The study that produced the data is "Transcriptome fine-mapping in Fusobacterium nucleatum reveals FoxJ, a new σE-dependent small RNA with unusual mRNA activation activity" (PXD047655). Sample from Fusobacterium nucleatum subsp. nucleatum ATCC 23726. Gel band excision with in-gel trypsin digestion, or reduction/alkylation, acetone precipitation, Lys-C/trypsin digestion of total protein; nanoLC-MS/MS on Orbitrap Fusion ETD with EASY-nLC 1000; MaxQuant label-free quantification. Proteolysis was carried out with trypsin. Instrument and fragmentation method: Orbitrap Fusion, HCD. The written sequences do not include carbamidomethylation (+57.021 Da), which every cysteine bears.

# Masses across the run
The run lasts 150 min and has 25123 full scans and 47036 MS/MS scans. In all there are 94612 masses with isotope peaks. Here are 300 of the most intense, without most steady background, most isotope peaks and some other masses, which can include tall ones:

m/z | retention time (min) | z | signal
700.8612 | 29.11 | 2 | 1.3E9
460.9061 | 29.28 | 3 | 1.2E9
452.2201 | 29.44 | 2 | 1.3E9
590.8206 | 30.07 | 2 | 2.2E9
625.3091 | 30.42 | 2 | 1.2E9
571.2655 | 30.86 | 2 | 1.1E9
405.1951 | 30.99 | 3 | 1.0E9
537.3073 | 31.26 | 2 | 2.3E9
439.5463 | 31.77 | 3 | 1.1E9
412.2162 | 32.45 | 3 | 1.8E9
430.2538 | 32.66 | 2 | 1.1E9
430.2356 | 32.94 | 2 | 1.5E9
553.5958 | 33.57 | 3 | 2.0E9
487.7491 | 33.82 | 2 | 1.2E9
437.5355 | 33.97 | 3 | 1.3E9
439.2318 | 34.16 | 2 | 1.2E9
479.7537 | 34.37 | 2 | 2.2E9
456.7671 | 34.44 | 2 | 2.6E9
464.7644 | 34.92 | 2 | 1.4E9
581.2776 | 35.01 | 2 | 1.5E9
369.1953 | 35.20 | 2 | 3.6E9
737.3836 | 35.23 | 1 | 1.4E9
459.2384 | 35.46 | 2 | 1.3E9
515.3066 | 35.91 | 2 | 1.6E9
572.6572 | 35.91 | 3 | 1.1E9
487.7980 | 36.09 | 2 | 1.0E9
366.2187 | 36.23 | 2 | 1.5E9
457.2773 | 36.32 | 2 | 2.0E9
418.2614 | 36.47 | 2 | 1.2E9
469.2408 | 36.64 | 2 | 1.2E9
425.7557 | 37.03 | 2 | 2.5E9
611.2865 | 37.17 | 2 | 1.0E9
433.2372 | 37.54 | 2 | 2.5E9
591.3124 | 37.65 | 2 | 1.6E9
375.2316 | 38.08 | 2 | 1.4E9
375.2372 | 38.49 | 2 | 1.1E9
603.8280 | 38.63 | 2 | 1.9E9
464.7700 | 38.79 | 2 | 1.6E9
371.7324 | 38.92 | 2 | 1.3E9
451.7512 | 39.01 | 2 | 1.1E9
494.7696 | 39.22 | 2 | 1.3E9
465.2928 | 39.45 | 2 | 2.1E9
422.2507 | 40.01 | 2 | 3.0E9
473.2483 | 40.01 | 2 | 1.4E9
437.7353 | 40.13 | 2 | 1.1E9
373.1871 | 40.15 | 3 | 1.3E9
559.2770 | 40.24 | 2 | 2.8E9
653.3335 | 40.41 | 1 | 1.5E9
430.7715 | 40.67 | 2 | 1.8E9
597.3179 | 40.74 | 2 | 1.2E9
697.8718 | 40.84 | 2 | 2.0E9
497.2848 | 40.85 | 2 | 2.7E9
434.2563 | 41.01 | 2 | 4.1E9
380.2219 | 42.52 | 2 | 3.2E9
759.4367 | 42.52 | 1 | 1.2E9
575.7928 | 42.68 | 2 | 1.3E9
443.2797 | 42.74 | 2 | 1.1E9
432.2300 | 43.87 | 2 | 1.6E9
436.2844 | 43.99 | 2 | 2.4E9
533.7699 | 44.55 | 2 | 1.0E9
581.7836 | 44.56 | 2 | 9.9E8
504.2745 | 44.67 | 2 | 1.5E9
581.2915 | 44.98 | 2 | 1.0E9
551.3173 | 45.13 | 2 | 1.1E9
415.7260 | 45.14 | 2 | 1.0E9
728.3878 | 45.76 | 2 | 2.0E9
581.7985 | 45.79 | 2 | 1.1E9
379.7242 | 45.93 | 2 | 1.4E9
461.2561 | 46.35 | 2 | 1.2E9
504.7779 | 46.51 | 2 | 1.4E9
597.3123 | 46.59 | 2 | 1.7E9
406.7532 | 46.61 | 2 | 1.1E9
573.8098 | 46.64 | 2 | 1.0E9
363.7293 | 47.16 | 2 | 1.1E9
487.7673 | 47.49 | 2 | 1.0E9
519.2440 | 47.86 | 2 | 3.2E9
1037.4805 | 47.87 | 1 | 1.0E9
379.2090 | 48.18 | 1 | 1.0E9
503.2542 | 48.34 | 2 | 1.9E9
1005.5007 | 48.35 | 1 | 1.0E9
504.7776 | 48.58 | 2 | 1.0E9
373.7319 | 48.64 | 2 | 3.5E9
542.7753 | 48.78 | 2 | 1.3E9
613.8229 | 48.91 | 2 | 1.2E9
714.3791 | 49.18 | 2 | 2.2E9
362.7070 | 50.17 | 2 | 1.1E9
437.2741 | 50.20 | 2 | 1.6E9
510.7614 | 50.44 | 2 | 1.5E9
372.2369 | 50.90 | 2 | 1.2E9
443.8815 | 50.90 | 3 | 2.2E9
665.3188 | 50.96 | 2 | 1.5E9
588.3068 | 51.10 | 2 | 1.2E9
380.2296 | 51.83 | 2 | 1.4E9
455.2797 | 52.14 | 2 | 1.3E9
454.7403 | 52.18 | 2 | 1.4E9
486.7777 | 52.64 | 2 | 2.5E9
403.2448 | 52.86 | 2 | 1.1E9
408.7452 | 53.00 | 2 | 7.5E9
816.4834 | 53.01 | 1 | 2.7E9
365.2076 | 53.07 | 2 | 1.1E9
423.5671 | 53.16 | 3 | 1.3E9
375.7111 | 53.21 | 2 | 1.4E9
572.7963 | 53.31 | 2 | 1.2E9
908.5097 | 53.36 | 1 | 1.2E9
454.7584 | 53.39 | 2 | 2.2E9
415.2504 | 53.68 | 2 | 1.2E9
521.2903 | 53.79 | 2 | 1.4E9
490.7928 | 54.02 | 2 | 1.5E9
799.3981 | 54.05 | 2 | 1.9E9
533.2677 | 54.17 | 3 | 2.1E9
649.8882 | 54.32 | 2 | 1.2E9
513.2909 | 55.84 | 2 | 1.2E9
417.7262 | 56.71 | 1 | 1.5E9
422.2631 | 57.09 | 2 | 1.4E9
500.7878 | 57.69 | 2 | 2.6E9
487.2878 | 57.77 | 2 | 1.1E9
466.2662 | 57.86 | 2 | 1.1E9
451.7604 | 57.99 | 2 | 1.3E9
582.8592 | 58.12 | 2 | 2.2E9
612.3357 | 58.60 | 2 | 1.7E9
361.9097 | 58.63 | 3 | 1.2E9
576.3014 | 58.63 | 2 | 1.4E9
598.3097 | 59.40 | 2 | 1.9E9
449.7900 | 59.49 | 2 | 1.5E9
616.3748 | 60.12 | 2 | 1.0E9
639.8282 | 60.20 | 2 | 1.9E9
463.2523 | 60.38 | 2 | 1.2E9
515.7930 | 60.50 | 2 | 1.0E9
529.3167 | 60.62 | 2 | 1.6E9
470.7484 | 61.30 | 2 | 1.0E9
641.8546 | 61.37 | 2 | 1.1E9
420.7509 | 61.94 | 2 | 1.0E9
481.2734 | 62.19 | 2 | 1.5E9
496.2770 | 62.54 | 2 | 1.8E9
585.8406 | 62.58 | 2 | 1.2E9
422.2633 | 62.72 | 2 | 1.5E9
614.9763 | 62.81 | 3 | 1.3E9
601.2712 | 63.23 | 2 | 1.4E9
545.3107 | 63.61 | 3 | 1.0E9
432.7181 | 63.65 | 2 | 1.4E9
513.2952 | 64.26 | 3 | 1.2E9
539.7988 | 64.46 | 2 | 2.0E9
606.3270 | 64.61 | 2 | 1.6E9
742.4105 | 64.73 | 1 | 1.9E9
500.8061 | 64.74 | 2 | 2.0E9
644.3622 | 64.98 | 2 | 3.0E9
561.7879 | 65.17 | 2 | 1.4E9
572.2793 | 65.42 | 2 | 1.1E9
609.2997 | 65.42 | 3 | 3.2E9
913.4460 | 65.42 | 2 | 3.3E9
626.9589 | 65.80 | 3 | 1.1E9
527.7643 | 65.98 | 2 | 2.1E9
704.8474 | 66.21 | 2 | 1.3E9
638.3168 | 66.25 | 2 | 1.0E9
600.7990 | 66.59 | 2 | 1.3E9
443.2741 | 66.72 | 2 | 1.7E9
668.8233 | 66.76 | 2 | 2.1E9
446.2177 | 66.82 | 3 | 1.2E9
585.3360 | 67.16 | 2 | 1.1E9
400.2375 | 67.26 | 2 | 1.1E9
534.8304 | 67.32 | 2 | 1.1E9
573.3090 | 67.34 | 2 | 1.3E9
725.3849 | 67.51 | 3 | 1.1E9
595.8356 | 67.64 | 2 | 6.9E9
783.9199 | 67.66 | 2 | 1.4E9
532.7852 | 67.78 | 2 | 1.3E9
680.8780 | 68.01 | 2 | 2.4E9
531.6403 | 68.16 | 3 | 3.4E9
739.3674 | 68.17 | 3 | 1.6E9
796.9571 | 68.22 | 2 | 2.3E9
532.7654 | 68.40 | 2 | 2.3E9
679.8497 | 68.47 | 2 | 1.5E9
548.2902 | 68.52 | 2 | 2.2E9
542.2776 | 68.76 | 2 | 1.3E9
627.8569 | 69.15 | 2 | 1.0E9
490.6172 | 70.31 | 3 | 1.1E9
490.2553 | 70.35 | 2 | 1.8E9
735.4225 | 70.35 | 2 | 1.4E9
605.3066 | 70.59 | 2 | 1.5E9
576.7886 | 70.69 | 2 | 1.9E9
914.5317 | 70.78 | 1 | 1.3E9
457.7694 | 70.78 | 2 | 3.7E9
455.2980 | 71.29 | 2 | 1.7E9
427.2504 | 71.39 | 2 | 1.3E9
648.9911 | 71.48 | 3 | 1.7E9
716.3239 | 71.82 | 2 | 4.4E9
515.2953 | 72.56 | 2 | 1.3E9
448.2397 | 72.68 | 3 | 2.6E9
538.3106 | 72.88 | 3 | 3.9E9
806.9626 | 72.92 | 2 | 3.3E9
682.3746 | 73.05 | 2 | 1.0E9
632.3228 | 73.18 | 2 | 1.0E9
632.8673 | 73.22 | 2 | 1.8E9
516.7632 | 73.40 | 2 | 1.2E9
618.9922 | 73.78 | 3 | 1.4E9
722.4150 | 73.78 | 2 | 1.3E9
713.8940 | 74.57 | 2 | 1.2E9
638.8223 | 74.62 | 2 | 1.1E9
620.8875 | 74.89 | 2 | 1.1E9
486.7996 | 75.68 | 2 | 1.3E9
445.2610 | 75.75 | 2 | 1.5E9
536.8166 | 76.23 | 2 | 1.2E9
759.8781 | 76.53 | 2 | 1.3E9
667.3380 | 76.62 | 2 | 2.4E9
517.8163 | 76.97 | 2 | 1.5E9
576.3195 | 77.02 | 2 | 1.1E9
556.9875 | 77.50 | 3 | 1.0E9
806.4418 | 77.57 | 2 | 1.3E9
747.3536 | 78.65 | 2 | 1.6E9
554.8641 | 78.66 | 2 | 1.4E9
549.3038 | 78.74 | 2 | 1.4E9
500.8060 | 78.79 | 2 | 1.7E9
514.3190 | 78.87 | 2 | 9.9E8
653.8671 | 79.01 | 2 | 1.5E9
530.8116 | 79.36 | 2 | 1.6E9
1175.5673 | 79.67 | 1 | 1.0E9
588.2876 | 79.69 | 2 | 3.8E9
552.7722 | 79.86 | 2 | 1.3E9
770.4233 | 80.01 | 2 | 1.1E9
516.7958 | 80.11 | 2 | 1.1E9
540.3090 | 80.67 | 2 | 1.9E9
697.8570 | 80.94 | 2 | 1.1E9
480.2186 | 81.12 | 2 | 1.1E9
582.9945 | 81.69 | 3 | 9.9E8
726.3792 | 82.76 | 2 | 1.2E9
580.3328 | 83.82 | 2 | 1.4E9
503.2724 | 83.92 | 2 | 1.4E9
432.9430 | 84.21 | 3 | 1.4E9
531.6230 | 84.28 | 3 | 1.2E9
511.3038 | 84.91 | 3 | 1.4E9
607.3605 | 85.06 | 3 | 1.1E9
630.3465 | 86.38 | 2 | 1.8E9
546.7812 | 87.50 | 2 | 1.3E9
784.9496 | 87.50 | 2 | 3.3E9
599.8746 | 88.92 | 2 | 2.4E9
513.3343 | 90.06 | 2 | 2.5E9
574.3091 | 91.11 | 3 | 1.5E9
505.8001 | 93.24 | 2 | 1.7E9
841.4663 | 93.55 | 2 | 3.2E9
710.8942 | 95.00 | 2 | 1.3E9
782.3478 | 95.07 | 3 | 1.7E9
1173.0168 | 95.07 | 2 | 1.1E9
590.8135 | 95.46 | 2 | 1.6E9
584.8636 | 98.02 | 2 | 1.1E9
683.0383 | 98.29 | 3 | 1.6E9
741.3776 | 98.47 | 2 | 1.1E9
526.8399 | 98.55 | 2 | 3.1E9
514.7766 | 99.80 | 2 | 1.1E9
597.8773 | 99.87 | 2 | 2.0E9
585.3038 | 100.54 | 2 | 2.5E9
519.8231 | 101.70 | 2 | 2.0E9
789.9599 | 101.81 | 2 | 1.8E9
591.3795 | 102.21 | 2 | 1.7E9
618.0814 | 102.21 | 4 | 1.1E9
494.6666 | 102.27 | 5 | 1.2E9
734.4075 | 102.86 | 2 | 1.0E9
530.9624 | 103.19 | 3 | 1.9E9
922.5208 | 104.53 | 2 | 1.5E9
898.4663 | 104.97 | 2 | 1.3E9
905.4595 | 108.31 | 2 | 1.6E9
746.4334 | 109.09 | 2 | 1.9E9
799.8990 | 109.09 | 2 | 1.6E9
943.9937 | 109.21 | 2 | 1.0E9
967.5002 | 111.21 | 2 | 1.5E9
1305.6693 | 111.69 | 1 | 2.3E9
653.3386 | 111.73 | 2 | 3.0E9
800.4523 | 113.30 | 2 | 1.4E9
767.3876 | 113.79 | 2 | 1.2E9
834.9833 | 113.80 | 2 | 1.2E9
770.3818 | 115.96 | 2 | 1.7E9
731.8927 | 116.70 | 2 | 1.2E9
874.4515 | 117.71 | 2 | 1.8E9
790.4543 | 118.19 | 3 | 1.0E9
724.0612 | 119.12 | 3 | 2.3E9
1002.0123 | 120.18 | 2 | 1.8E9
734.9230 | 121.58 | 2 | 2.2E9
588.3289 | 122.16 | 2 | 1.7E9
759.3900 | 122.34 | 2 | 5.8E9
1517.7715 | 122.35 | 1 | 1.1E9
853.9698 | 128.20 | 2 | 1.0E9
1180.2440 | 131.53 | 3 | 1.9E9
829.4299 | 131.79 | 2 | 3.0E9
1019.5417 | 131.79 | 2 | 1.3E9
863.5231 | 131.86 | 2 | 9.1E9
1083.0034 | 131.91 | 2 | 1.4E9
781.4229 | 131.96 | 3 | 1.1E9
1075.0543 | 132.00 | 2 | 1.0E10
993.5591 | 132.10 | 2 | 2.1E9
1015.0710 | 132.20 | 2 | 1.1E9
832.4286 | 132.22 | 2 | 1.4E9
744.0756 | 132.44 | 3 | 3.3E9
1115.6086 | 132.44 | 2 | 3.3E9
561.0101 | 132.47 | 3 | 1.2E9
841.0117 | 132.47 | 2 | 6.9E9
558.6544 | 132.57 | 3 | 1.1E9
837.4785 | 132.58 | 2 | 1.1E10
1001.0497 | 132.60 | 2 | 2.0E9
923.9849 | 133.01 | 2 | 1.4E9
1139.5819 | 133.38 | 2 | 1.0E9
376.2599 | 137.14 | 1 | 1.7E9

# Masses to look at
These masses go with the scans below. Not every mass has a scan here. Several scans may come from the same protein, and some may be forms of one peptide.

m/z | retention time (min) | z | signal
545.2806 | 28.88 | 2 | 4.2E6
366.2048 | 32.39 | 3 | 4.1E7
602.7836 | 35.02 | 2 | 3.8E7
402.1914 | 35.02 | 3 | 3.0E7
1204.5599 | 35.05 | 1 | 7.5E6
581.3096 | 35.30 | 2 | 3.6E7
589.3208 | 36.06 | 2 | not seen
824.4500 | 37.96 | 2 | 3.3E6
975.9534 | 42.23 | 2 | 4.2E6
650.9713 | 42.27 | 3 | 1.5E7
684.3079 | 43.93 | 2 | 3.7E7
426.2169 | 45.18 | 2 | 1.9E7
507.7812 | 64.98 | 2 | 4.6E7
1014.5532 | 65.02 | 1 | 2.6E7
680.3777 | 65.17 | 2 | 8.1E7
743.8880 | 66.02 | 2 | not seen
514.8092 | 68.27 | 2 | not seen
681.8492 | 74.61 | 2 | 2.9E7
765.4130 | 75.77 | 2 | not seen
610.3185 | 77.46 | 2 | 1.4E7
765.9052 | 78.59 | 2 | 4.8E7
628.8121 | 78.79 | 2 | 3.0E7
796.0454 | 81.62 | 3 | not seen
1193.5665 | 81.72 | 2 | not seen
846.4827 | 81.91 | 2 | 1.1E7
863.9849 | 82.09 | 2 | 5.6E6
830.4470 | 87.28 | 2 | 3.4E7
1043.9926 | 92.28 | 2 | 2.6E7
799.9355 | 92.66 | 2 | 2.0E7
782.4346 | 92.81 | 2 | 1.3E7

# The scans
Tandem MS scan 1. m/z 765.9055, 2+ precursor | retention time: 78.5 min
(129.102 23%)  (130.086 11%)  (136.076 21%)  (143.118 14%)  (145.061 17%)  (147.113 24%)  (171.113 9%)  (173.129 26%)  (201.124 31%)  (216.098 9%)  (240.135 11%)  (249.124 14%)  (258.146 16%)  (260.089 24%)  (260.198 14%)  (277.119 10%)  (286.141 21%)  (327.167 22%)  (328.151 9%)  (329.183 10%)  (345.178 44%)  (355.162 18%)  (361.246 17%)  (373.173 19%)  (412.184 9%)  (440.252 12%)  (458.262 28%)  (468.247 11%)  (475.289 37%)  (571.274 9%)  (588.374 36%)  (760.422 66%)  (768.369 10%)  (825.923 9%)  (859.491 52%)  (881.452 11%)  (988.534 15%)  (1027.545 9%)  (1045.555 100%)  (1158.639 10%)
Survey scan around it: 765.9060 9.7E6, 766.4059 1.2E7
Top candidate: LSN(deam)GIGEVGDINTLK
Match confidence: 0.95
Peak annotations: 129.102 y(1)-H2O+; 130.086 y(1)-NH3+; 143.118 int GI-CO; 147.113 y(1)+; 171.113 int GI; 173.129 a(2)+; 201.124 b(2)+; 216.098 int NT; 260.089 int SN(deam)G; 260.198 y(2)+; 286.141 int N(deam)GI; 329.183 int INT; 345.178 a(4)+; 355.162 b(4)-H2O+; 361.246 y(3)+; 373.173 b(4)+; 458.262 y(4)-NH3+; 468.247 b(5)-H2O+; 475.289 y(4)+; 588.374 y(5)+; 760.422 y(7)+; 859.491 y(8)+; 988.534 y(9)+; 1027.545 y(10)-H2O+; 1045.555 y(10)+; 1158.639 y(11)+

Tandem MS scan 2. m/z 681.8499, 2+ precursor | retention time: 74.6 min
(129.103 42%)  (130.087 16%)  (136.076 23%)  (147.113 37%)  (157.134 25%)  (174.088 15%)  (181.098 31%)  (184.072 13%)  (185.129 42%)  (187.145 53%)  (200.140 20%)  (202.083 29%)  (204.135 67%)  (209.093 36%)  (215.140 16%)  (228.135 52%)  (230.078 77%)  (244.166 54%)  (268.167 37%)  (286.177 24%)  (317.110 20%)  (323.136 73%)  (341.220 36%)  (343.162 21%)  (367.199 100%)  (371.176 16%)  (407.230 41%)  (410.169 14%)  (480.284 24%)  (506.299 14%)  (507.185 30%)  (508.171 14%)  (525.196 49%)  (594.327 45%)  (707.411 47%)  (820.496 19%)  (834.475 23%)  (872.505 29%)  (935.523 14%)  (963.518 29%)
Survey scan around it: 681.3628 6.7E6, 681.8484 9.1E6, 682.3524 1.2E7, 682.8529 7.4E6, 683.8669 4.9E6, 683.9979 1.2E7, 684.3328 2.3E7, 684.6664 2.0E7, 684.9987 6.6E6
Top candidate: EPNSDIINIYGK
Match confidence: 0.99
Peak annotations: 129.103 y(1)-H2O+; 130.087 y(1)-NH3+; 136.076 Imm-Y; 147.113 y(1)+; 174.088 int NS-CO; 184.072 int NS-H2O; 200.140 int IN-CO; 202.083 int NS; 204.135 y(2)+; 209.093 b(2)-H2O+; 228.135 int IN; 317.110 int NSD; 323.136 b(3)-H2O+; 341.220 int IIN; 367.199 y(3)+; 410.169 b(4)-H2O+; 480.284 y(4)+; 525.196 b(5)-H2O+; 594.327 y(5)+; 707.411 y(6)+; 820.496 y(7)+; 935.523 y(8)+

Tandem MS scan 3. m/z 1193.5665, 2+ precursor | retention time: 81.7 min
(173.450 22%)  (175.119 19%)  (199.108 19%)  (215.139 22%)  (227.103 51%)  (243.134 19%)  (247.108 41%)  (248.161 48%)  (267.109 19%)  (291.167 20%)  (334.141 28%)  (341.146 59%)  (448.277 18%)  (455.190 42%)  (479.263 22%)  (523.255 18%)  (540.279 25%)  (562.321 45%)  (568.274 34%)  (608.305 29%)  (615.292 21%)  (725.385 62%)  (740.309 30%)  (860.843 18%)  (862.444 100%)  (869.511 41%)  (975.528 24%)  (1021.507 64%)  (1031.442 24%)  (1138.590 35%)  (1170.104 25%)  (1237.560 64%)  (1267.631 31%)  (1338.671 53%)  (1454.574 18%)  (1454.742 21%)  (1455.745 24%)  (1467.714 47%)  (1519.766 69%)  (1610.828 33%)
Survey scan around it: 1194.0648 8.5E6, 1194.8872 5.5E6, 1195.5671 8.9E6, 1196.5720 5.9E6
Top candidate: YTSPENNLEAEYIHYNTVTK
Match confidence: 0.99
Peak annotations: 247.108 b(2)-H2O+; 248.161 y(2)+; 334.141 b(3)-H2O+; 341.146 int PEN; 448.277 y(4)+; 455.190 int PENN; 562.321 y(5)+; 568.274 int PENNL; 725.385 y(6)+; 862.444 y(7)+; 975.528 y(8)+; 1031.442 b(9)-NH3+; 1138.590 y(9)+; 1267.631 y(10)+; 1338.671 y(11)+; 1467.714 y(12)+

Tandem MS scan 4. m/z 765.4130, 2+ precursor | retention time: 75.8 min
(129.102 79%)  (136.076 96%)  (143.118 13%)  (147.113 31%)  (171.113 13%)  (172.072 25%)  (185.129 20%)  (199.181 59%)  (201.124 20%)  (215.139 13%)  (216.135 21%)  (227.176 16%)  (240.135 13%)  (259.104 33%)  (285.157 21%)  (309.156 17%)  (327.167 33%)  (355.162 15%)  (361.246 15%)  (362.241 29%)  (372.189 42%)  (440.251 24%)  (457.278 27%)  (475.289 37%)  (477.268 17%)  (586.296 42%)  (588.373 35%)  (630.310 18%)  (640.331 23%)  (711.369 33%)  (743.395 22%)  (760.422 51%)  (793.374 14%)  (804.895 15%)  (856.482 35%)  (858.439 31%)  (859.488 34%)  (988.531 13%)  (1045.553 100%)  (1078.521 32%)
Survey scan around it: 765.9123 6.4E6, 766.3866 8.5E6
Against scan 1, the neutral mass is about 0.98 Da lighter. Recurring here: scan 1's y(1)+, y(3)+, y(4)+, y(5)+, y(7)+, y(8)+, y(9)+ and y(10)+. Shifted by that mass: scan 1's b(4)+ to 372.189.
Top candidate: LSNGIGEVGDINTLK
Match confidence: 0.99
Peak annotations: 129.102 y(1)-H2O+; 147.113 y(1)+; 201.124 b(2)+; 259.104 int SNG; 285.157 int NGI; 355.162 b(4)-NH3+; 361.246 y(3)+; 372.189 b(4)+; 457.278 y(4)-H2O+; 475.289 y(4)+; 588.373 y(5)+; 743.395 y(7)-NH3+; 760.422 y(7)+; 859.488 y(8)+; 988.531 y(9)+; 1045.553 y(10)+
Apparently also in the isolation window: IIGDKTDLYAQGYFAYDSKK [z=3] - 227.176 b(2)+; 362.241 y(3)+; 477.268 y(4)+; 640.331 y(5)+; 711.369 y(6)+; 856.482 b(8)+; 858.439 y(7)+; 1078.521 y(9)+

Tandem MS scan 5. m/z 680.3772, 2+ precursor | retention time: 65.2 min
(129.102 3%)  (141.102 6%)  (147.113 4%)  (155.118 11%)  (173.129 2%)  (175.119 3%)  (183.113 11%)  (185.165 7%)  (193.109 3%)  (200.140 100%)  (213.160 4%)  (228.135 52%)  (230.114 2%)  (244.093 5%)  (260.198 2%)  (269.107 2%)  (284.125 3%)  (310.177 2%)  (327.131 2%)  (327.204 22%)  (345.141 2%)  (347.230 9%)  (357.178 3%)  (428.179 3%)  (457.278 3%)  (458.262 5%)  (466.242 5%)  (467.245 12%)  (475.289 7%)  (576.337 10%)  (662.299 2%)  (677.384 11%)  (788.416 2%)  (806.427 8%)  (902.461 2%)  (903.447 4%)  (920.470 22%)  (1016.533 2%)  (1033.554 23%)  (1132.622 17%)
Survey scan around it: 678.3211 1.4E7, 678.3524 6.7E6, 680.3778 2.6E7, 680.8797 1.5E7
Top candidate: NIVLNETTQSLK
Match confidence: 0.99
Peak annotations: 129.102 y(1)-H2O+; 147.113 y(1)+; 185.165 int IV-CO; 200.140 a(2)+; 213.160 int IV; 228.135 b(2)+; 230.114 int TQ; 244.093 int NE; 260.198 y(2)+; 310.177 b(3)-NH3+; 327.131 int NET-H2O; 327.204 b(3)+; 345.141 int NET; 347.230 y(3)+; 357.178 int LNE; 457.278 y(4)-H2O+; 458.262 y(4)-NH3+; 475.289 y(4)+; 576.337 y(5)+; 677.384 y(6)+; 788.416 y(7)-H2O+; 806.427 y(7)+; 902.461 y(8)-H2O+; 903.447 y(8)-NH3+; 920.470 y(8)+; 1016.533 y(9)-NH3+; 1033.554 y(9)+; 1132.622 y(10)+

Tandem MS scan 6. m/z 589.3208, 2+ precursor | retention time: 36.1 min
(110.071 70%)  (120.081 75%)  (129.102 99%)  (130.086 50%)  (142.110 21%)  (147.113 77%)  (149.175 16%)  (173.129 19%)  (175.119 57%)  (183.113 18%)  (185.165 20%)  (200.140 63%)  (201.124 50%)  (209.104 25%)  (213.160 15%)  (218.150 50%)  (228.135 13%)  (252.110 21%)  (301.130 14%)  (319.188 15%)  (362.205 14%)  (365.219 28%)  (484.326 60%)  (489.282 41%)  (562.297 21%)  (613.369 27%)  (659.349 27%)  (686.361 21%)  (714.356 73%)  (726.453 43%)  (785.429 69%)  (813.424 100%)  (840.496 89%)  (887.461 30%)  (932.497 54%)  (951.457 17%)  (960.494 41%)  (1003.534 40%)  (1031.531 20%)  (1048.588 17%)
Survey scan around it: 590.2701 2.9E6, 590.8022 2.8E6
Top candidate: VNRESGAVFAK
Match confidence: 0.90
Peak annotations: 120.081 Imm-F; 129.102 y(1)-H2O+; 130.086 y(1)-NH3+; 147.113 y(1)+; 201.124 y(2)-NH3+; 218.150 y(2)+; 228.135 int GAV; 365.219 y(3)+; 686.361 a(7)+; 714.356 b(7)+; 785.429 a(8)+; 813.424 b(8)+; 932.497 a(9)+; 960.494 b(9)+; 1003.534 a(10)+; 1031.531 b(10)+
Apparently also in the isolation window: KAHNLEPIVR [z=2] - 175.119 y(1)+; 200.140 b(2)+; 484.326 y(4)+; 613.369 y(5)+; 726.453 y(6)+; 840.496 y(7)+; 1048.588 y(9)+

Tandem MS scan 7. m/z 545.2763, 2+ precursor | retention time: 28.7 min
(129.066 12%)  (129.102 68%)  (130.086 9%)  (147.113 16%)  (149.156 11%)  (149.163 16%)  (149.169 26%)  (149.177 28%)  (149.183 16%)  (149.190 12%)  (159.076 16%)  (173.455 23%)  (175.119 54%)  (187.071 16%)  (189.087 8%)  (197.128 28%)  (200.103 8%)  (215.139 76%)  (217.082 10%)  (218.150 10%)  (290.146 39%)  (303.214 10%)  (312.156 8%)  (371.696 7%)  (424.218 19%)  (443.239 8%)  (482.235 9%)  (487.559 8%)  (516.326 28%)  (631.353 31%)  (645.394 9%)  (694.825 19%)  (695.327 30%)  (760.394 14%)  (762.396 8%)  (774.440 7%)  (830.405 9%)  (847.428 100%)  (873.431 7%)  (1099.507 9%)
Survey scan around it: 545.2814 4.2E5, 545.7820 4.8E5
Top candidate: DAEEKVEAAK
Match confidence: 0.90
Peak annotations: 129.102 y(1)-H2O+; 130.086 y(1)-NH3+; 147.113 y(1)+; 159.076 a(2)+; 187.071 b(2)+; 218.150 y(2)+; 443.239 y(8)-H2O++; 645.394 y(6)+; 774.440 y(7)+
Apparently also in the isolation window: EISEDNVKR [z=2] - 175.119 y(1)+; 303.214 y(2)+; 516.326 y(4)+; 631.353 y(5)+; 760.394 y(6)+; 847.428 y(7)+

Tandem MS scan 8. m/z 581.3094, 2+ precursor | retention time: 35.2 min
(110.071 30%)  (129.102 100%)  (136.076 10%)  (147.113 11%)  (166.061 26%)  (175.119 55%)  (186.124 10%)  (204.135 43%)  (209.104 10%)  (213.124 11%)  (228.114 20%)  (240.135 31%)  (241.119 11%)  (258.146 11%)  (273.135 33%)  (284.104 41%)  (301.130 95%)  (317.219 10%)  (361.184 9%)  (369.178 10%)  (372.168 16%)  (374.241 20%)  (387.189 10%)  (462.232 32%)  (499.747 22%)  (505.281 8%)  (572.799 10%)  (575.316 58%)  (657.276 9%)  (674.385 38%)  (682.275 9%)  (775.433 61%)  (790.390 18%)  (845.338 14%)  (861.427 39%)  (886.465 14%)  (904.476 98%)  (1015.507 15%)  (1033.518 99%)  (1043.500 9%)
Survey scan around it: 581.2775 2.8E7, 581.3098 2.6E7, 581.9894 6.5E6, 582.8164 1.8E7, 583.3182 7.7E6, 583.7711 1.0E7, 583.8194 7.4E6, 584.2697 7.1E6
Top candidate: KEETVLTADR
Match confidence: 0.99
Peak annotations: 175.119 y(1)+; 240.135 b(2)-H2O+; 241.119 b(2)-NH3+; 258.146 b(2)+; 361.184 y(3)+; 369.178 b(3)-H2O+; 387.189 b(3)+; 462.232 y(4)+; 572.799 precursor-NH3++; 575.316 y(5)+; 674.385 y(6)+; 775.433 y(7)+; 886.465 y(8)-H2O+; 904.476 y(8)+; 1015.507 y(9)-H2O+; 1033.518 y(9)+
Apparently also in the isolation window: YHAGNNMGIGK [z=2] - 147.113 y(1)+; 204.135 y(2)+; 301.130 b(2)+; 317.219 y(3)+; 372.168 b(3)+; 374.241 y(4)+; 505.281 y(5)+; 657.276 b(6)+; 790.390 y(8)+; 845.338 b(8)+; 861.427 y(9)+

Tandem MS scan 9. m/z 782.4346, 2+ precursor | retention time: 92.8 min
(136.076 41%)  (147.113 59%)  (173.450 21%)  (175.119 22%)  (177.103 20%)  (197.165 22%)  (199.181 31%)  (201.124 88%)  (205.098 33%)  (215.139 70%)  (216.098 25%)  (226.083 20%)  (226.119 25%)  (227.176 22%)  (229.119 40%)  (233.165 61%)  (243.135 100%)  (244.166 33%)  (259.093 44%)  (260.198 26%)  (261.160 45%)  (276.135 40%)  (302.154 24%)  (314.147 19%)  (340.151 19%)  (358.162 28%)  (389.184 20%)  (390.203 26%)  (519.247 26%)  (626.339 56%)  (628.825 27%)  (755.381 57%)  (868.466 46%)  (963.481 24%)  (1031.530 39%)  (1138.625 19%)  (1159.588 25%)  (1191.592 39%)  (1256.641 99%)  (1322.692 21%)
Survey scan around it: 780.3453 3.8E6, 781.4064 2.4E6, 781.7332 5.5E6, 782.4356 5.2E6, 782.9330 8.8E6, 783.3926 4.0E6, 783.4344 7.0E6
Top candidate: KIDSNYLELDLIK
Match confidence: 0.90
Peak annotations: 136.076 Imm-Y; 147.113 y(1)+; 260.198 y(2)+; 963.481 b(8)+; 1191.592 b(10)+; 1322.692 y(11)+
Apparently also in the isolation window: LEVGMIVTNEPGAYIEGSHGIR [z=3] - 175.119 y(1)+; 243.135 b(2)+; 626.339 y(6)+; 755.381 y(7)+; 868.466 y(8)+; 1031.530 y(9)+; 1159.588 y(11)+; 1256.641 y(12)+

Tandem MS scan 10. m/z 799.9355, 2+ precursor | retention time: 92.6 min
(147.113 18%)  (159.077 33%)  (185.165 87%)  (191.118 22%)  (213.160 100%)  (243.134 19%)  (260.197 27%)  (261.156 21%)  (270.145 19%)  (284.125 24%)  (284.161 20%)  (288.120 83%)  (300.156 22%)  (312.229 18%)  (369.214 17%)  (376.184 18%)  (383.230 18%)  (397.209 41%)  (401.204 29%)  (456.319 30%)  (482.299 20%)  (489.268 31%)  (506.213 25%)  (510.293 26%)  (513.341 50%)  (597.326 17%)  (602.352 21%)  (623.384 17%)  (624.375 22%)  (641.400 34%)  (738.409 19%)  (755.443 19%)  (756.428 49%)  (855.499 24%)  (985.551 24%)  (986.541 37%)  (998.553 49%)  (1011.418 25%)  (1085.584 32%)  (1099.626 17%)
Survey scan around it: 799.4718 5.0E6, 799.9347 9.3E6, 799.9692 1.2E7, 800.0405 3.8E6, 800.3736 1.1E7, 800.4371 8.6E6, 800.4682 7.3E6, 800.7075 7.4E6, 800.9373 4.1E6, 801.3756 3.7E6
Top candidate: TGELLSPGEIIIDNK
Match confidence: 0.99
Peak annotations: 147.113 y(1)+; 159.077 b(2)+; 261.156 y(2)+; 284.125 int PGE; 288.120 b(3)+; 300.156 int GEL; 376.184 y(3)+; 397.209 int PGEI; 401.204 b(4)+; 489.268 y(4)+; 510.293 int PGEII; 602.352 y(5)+; 998.553 y(9)+; 1085.584 y(10)+

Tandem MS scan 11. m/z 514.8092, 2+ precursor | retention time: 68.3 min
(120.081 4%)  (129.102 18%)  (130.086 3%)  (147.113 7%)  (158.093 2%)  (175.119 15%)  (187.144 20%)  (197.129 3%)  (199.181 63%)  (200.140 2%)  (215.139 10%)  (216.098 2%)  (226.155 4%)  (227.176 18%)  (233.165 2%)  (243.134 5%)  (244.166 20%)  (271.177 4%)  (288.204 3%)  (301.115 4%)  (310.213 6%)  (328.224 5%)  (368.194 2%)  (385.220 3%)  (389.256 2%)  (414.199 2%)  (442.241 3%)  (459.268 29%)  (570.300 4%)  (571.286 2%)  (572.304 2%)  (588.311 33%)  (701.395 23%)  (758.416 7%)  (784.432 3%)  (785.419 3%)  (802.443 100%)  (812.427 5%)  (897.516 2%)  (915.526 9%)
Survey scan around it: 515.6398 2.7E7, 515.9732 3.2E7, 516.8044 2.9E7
Top candidate: IITLEGNIR
Match confidence: 0.99
Peak annotations: 158.093 y(1)-NH3+; 175.119 y(1)+; 187.144 int IT-CO; 197.129 int IT-H2O; 199.181 a(2)+; 215.139 int IT; 227.176 b(2)+; 243.134 int LE; 271.177 y(2)-NH3+; 288.204 y(2)+; 301.115 int EGN; 310.213 b(3)-H2O+; 328.224 b(3)+; 385.220 y(3)-NH3+; 414.199 int LEGN; 442.241 y(4)-NH3+; 459.268 y(4)+; 570.300 y(5)-H2O+; 571.286 y(5)-NH3+; 588.311 y(5)+; 701.395 y(6)+; 784.432 y(7)-H2O+; 785.419 y(7)-NH3+; 802.443 y(7)+; 897.516 y(8)-H2O+; 915.526 y(8)+

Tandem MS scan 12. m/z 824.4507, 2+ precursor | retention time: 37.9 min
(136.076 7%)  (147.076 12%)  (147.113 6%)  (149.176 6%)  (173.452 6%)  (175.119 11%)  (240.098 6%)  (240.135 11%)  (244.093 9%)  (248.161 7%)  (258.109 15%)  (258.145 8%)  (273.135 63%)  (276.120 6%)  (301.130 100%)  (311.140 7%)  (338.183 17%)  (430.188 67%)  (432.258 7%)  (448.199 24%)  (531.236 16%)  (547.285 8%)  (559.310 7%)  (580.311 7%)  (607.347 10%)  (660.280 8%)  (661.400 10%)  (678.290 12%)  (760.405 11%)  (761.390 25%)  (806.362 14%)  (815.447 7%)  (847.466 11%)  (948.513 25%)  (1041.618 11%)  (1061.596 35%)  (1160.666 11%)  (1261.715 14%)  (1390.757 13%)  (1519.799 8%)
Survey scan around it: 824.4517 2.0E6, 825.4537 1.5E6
Compared with scan 8, the neutral mass is about 486.28 Da heavier. The peaks in common include scan 8's b(2)+. Moved by the same mass: scan 8's y(1)+ to 661.400 (y(6)+ here), y(3)+ to 847.466 (y(8)+ here), y(4)+ to 948.513 (y(9)+ here), y(5)+ to 1061.596 (y(10)+ here), y(6)+ to 1160.666 (y(11)+ here).
Top candidate: KEETVLTADRGTVTK
Match confidence: 0.95
Peak annotations: 147.113 y(1)+; 240.135 b(2)-H2O+; 248.161 y(2)+; 258.145 b(2)+; 661.400 y(6)+; 760.405 y(14)++; 815.447 precursor-H2O++; 847.466 y(8)+; 948.513 y(9)+; 1061.596 y(10)+; 1160.666 y(11)+; 1261.715 y(12)+; 1390.757 y(13)+; 1519.799 y(14)+

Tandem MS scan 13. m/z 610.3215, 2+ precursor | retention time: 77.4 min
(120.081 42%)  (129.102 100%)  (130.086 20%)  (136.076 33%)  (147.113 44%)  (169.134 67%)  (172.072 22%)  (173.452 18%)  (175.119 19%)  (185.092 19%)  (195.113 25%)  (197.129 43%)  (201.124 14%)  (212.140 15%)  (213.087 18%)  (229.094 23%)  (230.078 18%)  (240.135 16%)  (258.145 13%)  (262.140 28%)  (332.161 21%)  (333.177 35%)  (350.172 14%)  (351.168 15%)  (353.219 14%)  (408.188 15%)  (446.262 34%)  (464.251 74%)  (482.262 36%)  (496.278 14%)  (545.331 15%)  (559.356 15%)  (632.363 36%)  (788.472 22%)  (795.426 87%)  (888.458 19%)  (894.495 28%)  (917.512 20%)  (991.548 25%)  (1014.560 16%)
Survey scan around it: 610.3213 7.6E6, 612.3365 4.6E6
Top candidate: GGNPVYSVLADK
Match confidence: 0.99
Peak annotations: 129.102 y(1)-H2O+; 130.086 y(1)-NH3+; 136.076 Imm-Y; 147.113 y(1)+; 229.094 b(3)+; 262.140 y(2)+; 332.161 int VYS-H2O; 333.177 y(3)+; 350.172 int VYS; 408.188 b(5)-NH3+; 446.262 y(4)+; 496.278 y(9)++; 545.331 y(5)+; 632.363 y(6)+; 795.426 y(7)+; 894.495 y(8)+; 991.548 y(9)+

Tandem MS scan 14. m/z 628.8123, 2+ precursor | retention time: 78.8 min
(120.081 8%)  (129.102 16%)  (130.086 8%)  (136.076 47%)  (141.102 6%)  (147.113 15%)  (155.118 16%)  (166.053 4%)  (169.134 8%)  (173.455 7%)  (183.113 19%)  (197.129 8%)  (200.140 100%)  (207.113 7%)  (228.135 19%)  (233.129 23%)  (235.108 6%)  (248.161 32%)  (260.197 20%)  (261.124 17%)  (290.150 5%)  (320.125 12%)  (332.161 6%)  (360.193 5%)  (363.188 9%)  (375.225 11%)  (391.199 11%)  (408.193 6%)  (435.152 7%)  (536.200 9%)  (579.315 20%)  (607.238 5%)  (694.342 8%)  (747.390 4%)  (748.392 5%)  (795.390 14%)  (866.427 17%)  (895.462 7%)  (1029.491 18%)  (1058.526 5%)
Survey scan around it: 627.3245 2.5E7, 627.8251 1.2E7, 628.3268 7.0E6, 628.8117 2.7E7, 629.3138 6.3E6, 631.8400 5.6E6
Top candidate: NLYATDGFDLK
Match confidence: 0.99
Peak annotations: 120.081 Imm-F; 129.102 y(1)-H2O+; 130.086 y(1)-NH3+; 136.076 Imm-Y; 147.113 y(1)+; 200.140 a(2)+; 207.113 int YA-CO; 228.135 b(2)+; 235.108 int YA; 260.197 y(2)+; 320.125 int DGF; 375.225 y(3)+; 391.199 b(3)+; 435.152 int DGFD; 579.315 y(5)+; 694.342 y(6)+; 795.390 y(7)+; 866.427 y(8)+; 1029.491 y(9)+

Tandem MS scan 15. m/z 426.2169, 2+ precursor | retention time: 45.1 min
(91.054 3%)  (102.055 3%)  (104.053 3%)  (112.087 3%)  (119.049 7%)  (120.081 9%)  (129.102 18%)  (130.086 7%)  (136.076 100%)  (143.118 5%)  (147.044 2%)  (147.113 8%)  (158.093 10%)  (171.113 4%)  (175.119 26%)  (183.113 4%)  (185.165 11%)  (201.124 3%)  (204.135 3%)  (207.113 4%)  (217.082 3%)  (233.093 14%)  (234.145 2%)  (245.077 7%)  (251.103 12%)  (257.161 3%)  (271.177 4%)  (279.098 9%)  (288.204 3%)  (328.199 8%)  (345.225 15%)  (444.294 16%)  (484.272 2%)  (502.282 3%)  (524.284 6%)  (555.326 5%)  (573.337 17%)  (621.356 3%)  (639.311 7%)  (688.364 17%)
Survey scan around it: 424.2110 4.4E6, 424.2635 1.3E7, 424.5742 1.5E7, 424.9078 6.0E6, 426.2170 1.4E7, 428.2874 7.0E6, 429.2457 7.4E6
Top candidate: YDEVGLR
Match confidence: 0.99
Peak annotations: 102.055 Imm-E; 112.087 Imm-R-NH3; 136.076 Imm-Y; 143.118 int GL-CO; 158.093 y(1)-NH3+; 171.113 int GL; 175.119 y(1)+; 217.082 int DE-CO; 245.077 int DE; 251.103 a(2)+; 271.177 y(2)-NH3+; 279.098 b(2)+; 288.204 y(2)+; 328.199 y(3)-NH3+; 345.225 y(3)+; 444.294 y(4)+; 555.326 y(5)-H2O+; 573.337 y(5)+; 688.364 y(6)+

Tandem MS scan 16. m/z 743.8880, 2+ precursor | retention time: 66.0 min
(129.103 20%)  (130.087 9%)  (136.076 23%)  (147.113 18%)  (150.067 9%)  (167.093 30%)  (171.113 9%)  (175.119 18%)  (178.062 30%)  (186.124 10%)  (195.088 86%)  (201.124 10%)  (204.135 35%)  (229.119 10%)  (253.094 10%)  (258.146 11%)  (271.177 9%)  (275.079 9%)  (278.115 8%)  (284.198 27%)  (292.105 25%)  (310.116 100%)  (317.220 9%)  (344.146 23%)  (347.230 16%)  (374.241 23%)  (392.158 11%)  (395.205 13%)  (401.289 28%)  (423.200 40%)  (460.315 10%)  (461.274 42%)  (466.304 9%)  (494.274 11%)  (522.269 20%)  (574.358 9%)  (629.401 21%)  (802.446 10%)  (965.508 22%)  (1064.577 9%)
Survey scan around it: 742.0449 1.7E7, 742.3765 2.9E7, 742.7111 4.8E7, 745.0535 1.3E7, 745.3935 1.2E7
Top candidate: GHDLVYNNISGLGK
Match confidence: 0.99
Peak annotations: 129.103 y(1)-H2O+; 130.087 y(1)-NH3+; 136.076 Imm-Y; 147.113 y(1)+; 167.093 a(2)+; 171.113 int GL; 186.124 y(2)-H2O+; 195.088 b(2)+; 201.124 int IS; 204.135 y(2)+; 229.119 int DL; 253.094 int HD; 258.146 int ISG; 278.115 int YN; 292.105 b(3)-H2O+; 310.116 b(3)+; 317.220 y(3)+; 374.241 y(4)+; 392.158 int YNN; 395.205 a(4)+; 423.200 b(4)+; 461.274 y(5)+; 494.274 a(5)+; 522.269 b(5)+; 574.358 y(6)+; 802.446 y(8)+; 965.508 y(9)+; 1064.577 y(10)+

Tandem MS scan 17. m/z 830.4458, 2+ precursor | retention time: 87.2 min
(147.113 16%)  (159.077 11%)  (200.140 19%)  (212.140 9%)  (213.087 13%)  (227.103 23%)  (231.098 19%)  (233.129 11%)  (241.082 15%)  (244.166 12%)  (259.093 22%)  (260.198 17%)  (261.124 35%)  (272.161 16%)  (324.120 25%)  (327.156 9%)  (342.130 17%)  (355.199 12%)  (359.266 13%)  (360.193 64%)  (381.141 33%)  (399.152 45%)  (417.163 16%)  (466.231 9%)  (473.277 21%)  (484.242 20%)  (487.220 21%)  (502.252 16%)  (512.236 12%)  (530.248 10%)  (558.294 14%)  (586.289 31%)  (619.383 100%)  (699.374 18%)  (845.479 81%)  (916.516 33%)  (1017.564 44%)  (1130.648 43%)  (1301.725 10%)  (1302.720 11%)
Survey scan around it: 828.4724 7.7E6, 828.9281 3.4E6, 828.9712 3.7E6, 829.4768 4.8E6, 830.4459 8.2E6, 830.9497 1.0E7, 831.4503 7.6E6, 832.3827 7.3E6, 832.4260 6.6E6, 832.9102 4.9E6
Top candidate: EETGILTAPEPYVIK
Match confidence: 0.99
Peak annotations: 147.113 y(1)+; 159.077 int TG; 227.103 int PE; 231.098 a(2)+; 233.129 int PY-CO; 241.082 b(2)-H2O+; 259.093 b(2)+; 260.198 y(2)+; 261.124 int PY; 272.161 int TGI; 342.130 b(3)-H2O+; 359.266 y(3)+; 360.193 int PYV; 399.152 b(4)-H2O+; 417.163 b(4)+; 473.277 int PYVI; 487.220 int PEPY; 502.252 a(5)+; 512.236 b(5)-H2O+; 530.248 b(5)+; 586.289 int PEPYV; 619.383 y(5)+; 699.374 int PEPYVI; 845.479 y(7)+; 916.516 y(8)+; 1017.564 y(9)+; 1130.648 y(10)+

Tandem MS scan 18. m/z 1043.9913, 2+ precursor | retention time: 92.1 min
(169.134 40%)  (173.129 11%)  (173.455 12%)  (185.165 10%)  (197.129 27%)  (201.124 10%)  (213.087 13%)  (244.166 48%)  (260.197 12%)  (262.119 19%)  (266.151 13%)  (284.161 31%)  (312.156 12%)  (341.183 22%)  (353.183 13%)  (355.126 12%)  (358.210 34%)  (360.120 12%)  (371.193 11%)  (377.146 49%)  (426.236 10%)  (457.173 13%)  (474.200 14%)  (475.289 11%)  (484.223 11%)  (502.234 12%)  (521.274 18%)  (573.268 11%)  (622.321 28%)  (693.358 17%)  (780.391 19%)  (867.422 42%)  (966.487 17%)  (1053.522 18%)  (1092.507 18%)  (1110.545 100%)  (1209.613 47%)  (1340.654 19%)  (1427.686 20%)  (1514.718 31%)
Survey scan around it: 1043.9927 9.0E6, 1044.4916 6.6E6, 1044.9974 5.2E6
Top candidate: FNDPVSSMVGSVSSATYNPK
Match confidence: 0.99
Peak annotations: 169.134 int PV-CO; 197.129 int PV; 213.087 int DP; 244.166 y(2)+; 262.119 b(2)+; 266.151 int PVS-H2O; 284.161 int PVS; 312.156 int DPV; 341.183 y(3)-NH3+; 358.210 y(3)+; 360.120 b(3)-NH3+; 371.193 int PVSS; 377.146 b(3)+; 457.173 b(4)-NH3+; 474.200 b(4)+; 502.234 int PVSSM; 521.274 y(4)+; 573.268 b(5)+; 622.321 y(5)+; 693.358 y(6)+; 780.391 y(7)+; 867.422 y(8)+; 966.487 y(9)+; 1053.522 y(10)+; 1110.545 y(11)+; 1209.613 y(12)+; 1340.654 y(13)+; 1427.686 y(14)+; 1514.718 y(15)+

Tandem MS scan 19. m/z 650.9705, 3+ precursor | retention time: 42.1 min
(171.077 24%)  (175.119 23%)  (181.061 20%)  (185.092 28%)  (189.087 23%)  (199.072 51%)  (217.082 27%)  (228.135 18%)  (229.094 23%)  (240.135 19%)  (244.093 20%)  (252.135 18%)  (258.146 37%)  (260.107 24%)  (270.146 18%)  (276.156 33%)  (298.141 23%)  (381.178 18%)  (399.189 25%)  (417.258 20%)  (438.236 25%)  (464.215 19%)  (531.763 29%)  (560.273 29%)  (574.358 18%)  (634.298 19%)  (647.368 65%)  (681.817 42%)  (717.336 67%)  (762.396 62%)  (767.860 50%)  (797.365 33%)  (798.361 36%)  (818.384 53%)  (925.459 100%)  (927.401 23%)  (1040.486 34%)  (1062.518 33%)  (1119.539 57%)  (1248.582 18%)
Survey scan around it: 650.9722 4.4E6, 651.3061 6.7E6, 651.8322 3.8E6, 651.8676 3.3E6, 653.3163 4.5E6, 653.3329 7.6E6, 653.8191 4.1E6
Top candidate: ESVTTANEGHYDMVNRK
Match confidence: 0.99
Peak annotations: 189.087 a(2)+; 199.072 b(2)-H2O+; 217.082 b(2)+; 244.093 int NE; 298.141 b(3)-H2O+; 399.189 b(4)-H2O+; 417.258 y(3)+; 531.763 y(8)++; 560.273 y(9)++; 647.368 y(5)+; 681.817 y(11)++; 717.336 y(12)++; 762.396 y(6)+; 767.860 y(13)++; 818.384 y(14)++; 925.459 y(7)+; 1062.518 y(8)+; 1119.539 y(9)+; 1248.582 y(10)+

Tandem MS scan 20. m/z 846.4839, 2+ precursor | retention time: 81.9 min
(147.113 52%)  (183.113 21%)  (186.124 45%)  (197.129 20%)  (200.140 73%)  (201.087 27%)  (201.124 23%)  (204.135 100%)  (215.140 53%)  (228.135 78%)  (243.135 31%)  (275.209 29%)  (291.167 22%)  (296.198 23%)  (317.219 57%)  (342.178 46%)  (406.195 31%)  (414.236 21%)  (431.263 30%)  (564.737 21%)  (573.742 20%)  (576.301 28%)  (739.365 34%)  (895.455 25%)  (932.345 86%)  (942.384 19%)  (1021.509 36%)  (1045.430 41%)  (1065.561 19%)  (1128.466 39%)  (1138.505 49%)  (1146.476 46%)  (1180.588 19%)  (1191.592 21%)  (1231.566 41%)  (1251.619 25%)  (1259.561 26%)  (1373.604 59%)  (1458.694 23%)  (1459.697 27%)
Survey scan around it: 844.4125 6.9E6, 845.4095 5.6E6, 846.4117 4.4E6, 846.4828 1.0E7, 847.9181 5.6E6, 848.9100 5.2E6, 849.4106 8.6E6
Top candidate: KIDSNYLELDLIKK
Match confidence: 0.60
Lower-ranked matches: something unlisted, probability 0.40
Peak annotations: 147.113 y(1)+; 275.209 y(2)+; 1191.592 b(10)+

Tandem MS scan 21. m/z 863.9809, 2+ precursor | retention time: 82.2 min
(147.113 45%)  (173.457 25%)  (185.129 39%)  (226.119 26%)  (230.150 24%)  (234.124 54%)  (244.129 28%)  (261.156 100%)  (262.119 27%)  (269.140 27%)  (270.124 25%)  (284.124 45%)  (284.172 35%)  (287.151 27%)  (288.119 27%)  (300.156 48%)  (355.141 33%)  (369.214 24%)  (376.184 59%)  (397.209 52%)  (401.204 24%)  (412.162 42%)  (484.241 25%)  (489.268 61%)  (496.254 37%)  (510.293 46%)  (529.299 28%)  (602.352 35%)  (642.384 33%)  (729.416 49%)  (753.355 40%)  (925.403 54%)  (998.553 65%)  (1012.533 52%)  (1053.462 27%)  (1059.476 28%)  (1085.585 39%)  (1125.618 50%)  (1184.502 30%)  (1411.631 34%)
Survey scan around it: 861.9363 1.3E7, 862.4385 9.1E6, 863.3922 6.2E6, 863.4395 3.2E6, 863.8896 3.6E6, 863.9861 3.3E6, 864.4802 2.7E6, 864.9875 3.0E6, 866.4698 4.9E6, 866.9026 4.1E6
Against scan 10, this peptide measures about 128.09 Da heavier. Shared peaks include that scan's y(1)+, y(2)+, y(3)+, y(4)+, y(5)+, y(9)+ and y(10)+. Moved by the same mass: scan 10's b(4)+ to 529.299 (b(5)+ here).
Top candidate: KTGELLSPGEIIIDNK
Match confidence: 0.99
Peak annotations: 147.113 y(1)+; 230.150 b(2)+; 244.129 y(2)-NH3+; 261.156 y(2)+; 284.124 int PGE; 288.119 int TGE; 300.156 int GEL; 376.184 y(3)+; 397.209 int PGEI; 401.204 int TGEL; 489.268 y(4)+; 510.293 int PGEII; 529.299 b(5)+; 602.352 y(5)+; 642.384 b(6)+; 729.416 b(7)+; 998.553 y(9)+; 1012.533 b(10)+; 1085.585 y(10)+; 1125.618 b(11)+

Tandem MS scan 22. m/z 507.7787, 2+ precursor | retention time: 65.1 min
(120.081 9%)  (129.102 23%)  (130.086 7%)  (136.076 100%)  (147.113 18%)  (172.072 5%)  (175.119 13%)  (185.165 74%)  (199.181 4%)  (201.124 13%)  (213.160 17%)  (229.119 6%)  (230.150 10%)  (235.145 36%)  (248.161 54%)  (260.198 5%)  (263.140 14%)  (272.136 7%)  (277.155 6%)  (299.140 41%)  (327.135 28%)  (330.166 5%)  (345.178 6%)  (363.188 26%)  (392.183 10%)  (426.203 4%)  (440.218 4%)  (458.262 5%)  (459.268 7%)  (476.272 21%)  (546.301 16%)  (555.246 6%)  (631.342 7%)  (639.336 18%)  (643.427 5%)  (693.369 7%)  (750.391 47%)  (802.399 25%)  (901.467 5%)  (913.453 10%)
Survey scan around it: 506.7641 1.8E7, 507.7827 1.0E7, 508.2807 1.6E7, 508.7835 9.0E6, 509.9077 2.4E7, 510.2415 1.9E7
Top candidate: IVYYLDTK
Match confidence: 0.99
Peak annotations: 129.102 y(1)-H2O+; 130.086 y(1)-NH3+; 136.076 Imm-Y; 147.113 y(1)+; 185.165 a(2)+; 201.124 int LD-CO; 213.160 b(2)+; 229.119 int LD; 230.150 y(2)-H2O+; 248.161 y(2)+; 277.155 int YL; 299.140 int YY-CO; 327.135 int YY; 330.166 int LDT; 345.178 y(3)-H2O+; 363.188 y(3)+; 392.183 int YLD; 426.203 int VYY; 440.218 int YYL; 458.262 y(4)-H2O+; 476.272 y(4)+; 555.246 int YYLD; 639.336 y(5)+; 802.399 y(6)+; 901.467 y(7)+
Apparently also in the isolation window: VYGFSGINR [z=2] - 175.119 y(1)+; 263.140 b(2)+; 459.268 y(4)+; 546.301 y(5)+; 693.369 y(6)+; 750.391 y(7)+; 913.453 y(8)+

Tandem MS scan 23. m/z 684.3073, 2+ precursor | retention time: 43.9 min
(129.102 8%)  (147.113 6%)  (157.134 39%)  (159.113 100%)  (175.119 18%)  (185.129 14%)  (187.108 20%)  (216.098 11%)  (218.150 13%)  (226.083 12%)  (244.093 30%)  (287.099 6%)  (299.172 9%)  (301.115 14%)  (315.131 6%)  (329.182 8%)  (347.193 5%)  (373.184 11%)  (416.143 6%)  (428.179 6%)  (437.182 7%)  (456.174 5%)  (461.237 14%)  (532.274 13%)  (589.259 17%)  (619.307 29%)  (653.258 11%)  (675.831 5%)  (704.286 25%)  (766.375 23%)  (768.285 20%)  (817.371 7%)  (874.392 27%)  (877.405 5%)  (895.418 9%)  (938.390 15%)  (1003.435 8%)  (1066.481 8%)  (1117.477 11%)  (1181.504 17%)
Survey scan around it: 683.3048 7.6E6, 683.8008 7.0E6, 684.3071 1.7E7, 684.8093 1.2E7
Top candidate: SVDGNEFSANEAK
Match confidence: 0.99
Peak annotations: 129.102 y(1)-H2O+; 147.113 y(1)+; 159.113 a(2)+; 187.108 b(2)+; 216.098 int NE-CO; 218.150 y(2)+; 226.083 int NE-H2O; 244.093 int NE; 287.099 int DGN; 301.115 int GNE; 315.131 int ANE; 329.182 y(3)-H2O+; 347.193 y(3)+; 416.143 int DGNE; 456.174 b(5)-NH3+; 461.237 y(4)+; 532.274 y(5)+; 619.307 y(6)+; 766.375 y(7)+; 877.405 y(8)-H2O+; 895.418 y(8)+; 1066.481 y(10)+; 1181.504 y(11)+
Apparently also in the isolation window: AINEGIDTDM(ox)DR [z=2] - 175.119 y(1)+; 185.129 b(2)+; 299.172 b(3)+; 437.182 y(3)+; 653.258 y(5)+; 768.285 y(6)+; 938.390 y(8)+

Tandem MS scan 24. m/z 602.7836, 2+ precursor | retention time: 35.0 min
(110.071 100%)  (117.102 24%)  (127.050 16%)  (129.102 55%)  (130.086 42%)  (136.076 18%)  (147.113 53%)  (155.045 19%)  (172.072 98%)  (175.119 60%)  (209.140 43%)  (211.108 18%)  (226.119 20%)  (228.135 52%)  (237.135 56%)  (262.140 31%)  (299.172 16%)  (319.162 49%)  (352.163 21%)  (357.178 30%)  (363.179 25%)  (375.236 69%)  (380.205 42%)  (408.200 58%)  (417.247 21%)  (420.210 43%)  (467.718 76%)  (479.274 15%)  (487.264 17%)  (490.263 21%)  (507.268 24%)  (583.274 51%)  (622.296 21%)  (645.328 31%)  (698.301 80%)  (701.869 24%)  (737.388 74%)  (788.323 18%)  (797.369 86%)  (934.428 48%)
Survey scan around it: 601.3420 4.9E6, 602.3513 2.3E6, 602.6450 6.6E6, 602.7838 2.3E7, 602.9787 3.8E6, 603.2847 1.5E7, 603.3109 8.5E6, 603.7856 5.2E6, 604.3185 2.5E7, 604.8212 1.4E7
Top candidate: GNVHVDYTGDK
Match confidence: 0.99
Peak annotations: 110.071 Imm-H; 129.102 y(1)-H2O+; 130.086 y(1)-NH3+; 136.076 Imm-Y; 147.113 y(1)+; 155.045 b(2)-NH3+; 172.072 b(2)+; 209.140 int VH-CO; 237.135 int VH; 262.140 y(2)+; 319.162 y(3)+; 352.163 int HVD; 380.205 a(4)+; 408.200 b(4)+; 420.210 y(4)+; 467.718 y(8)++; 479.274 a(5)+; 507.268 b(5)+; 583.274 y(5)+; 622.296 b(6)+; 698.301 y(6)+; 797.369 y(7)+; 934.428 y(8)+

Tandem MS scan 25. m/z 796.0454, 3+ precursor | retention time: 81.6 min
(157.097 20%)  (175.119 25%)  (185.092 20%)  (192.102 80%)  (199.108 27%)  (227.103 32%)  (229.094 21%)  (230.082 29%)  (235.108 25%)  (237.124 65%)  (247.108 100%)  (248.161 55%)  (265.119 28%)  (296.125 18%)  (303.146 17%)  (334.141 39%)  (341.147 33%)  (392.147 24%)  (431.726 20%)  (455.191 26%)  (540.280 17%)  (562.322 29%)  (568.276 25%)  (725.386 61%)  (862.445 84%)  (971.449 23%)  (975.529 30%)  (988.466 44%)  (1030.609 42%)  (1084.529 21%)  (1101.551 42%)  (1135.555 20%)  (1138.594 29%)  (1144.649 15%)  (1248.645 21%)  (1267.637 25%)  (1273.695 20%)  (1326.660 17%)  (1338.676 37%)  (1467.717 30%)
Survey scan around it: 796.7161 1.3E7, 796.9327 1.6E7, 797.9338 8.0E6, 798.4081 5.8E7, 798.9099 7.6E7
The same neutral mass as scan 3, at another charge and at about the same time. Shared peaks include scan 3's y(5)+, y(6)+, y(7)+, y(8)+, y(9)+, y(10)+, y(11)+ and y(12)+.
Top candidate: YTSPENNLEAEYIHYNTVTK
Match confidence: 0.99
Peak annotations: 157.097 int SP-CO; 185.092 int SP; 199.108 int PE-CO; 227.103 int PE; 229.094 int NN; 237.124 a(2)+; 247.108 b(2)-H2O+; 248.161 y(2)+; 265.119 b(2)+; 334.141 b(3)-H2O+; 341.147 int PEN; 431.726 y(7)++; 455.191 int PENN; 562.322 y(5)+; 568.276 int PENNL; 725.386 y(6)+; 862.445 y(7)+; 975.529 y(8)+; 1138.594 y(9)+; 1267.637 y(10)+; 1338.676 y(11)+; 1467.717 y(12)+

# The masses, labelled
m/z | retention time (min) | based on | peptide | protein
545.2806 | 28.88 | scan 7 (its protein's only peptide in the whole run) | DAEEKVEAAK | Uncharacterized protein (D5RE15) (rests on one peptide)
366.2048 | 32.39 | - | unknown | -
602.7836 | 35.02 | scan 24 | GNVHVDYTGDK | Organic solvent tolerance-like N-terminal domain-containing protein (D5RBP7)
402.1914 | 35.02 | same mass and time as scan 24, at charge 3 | GNVHVDYTGDK | Organic solvent tolerance-like N-terminal domain-containing protein (D5RBP7)
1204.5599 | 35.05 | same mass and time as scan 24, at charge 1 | GNVHVDYTGDK | Organic solvent tolerance-like N-terminal domain-containing protein (D5RBP7)
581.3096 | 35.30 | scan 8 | KEETVLTADR | Organic solvent tolerance-like N-terminal domain-containing protein (D5RBP7)
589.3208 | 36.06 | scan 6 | VNRESGAVFAK | Organic solvent tolerance-like N-terminal domain-containing protein (D5RBP7)
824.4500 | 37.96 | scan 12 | KEETVLTADRGTVTK | Organic solvent tolerance-like N-terminal domain-containing protein (D5RBP7)
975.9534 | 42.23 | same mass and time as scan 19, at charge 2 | ESVTTANEGHYDMVNRK | Organic solvent tolerance-like N-terminal domain-containing protein (D5RBP7)
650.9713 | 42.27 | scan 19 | ESVTTANEGHYDMVNRK | Organic solvent tolerance-like N-terminal domain-containing protein (D5RBP7)
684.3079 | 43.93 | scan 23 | SVDGNEFSANEAK | Organic solvent tolerance-like N-terminal domain-containing protein (D5RBP7)
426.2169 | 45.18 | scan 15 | YDEVGLR | Organic solvent tolerance-like N-terminal domain-containing protein (D5RBP7)
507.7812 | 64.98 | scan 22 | IVYYLDTK | Organic solvent tolerance-like N-terminal domain-containing protein (D5RBP7)
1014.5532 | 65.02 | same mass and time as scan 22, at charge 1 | IVYYLDTK | Organic solvent tolerance-like N-terminal domain-containing protein (D5RBP7)
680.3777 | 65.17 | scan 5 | NIVLNETTQSLK | Organic solvent tolerance-like N-terminal domain-containing protein (D5RBP7)
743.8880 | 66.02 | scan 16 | GHDLVYNNISGLGK | Organic solvent tolerance-like N-terminal domain-containing protein (D5RBP7)
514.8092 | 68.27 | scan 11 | IITLEGNIR | Organic solvent tolerance-like N-terminal domain-containing protein (D5RBP7)
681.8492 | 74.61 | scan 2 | EPNSDIINIYGK | Organic solvent tolerance-like N-terminal domain-containing protein (D5RBP7)
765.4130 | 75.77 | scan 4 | LSNGIGEVGDINTLK | Organic solvent tolerance-like N-terminal domain-containing protein (D5RBP7)
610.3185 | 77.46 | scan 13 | GGNPVYSVLADK | Organic solvent tolerance-like N-terminal domain-containing protein (D5RBP7)
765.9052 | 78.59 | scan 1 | LSN(deam)GIGEVGDINTLK | Organic solvent tolerance-like N-terminal domain-containing protein (D5RBP7)
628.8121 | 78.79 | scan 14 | NLYATDGFDLK | Organic solvent tolerance-like N-terminal domain-containing protein (D5RBP7)
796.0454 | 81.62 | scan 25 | YTSPENNLEAEYIHYNTVTK | Organic solvent tolerance-like N-terminal domain-containing protein (D5RBP7)
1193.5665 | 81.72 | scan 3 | YTSPENNLEAEYIHYNTVTK | Organic solvent tolerance-like N-terminal domain-containing protein (D5RBP7)
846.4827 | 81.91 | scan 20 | KIDSNYLELDLIKK (uncertain) | Organic solvent tolerance-like N-terminal domain-containing protein (D5RBP7), if the peptide is right
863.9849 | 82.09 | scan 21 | KTGELLSPGEIIIDNK | Organic solvent tolerance-like N-terminal domain-containing protein (D5RBP7)
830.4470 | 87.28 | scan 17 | EETGILTAPEPYVIK | Organic solvent tolerance-like N-terminal domain-containing protein (D5RBP7)
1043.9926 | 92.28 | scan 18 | FNDPVSSMVGSVSSATYNPK | Organic solvent tolerance-like N-terminal domain-containing protein (D5RBP7)
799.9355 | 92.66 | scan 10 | TGELLSPGEIIIDNK | Organic solvent tolerance-like N-terminal domain-containing protein (D5RBP7)
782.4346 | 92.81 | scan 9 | KIDSNYLELDLIK | Organic solvent tolerance-like N-terminal domain-containing protein (D5RBP7)

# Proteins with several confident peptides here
- Scans 1, 2, 3, 4, 5, 6, 8, 9, 10, 11, 12, 13, 14, 15, 16, 17, 18, 19, 21, 22, 23, 24 and 25: 21 peptides of Organic solvent tolerance-like N-terminal domain-containing protein (HMPREF0397_0632, D5RBP7). These scans cover residues 181-204, 236-253, 256-267, 289-300, 303-314, 363-382, 438-452, 470-485, 491-504, 570-589, 642-649, 673-683, 689-701, 762-774, 826-840, 855-871 and 876-886 of its 901 residues. Scan 20 may belong here too.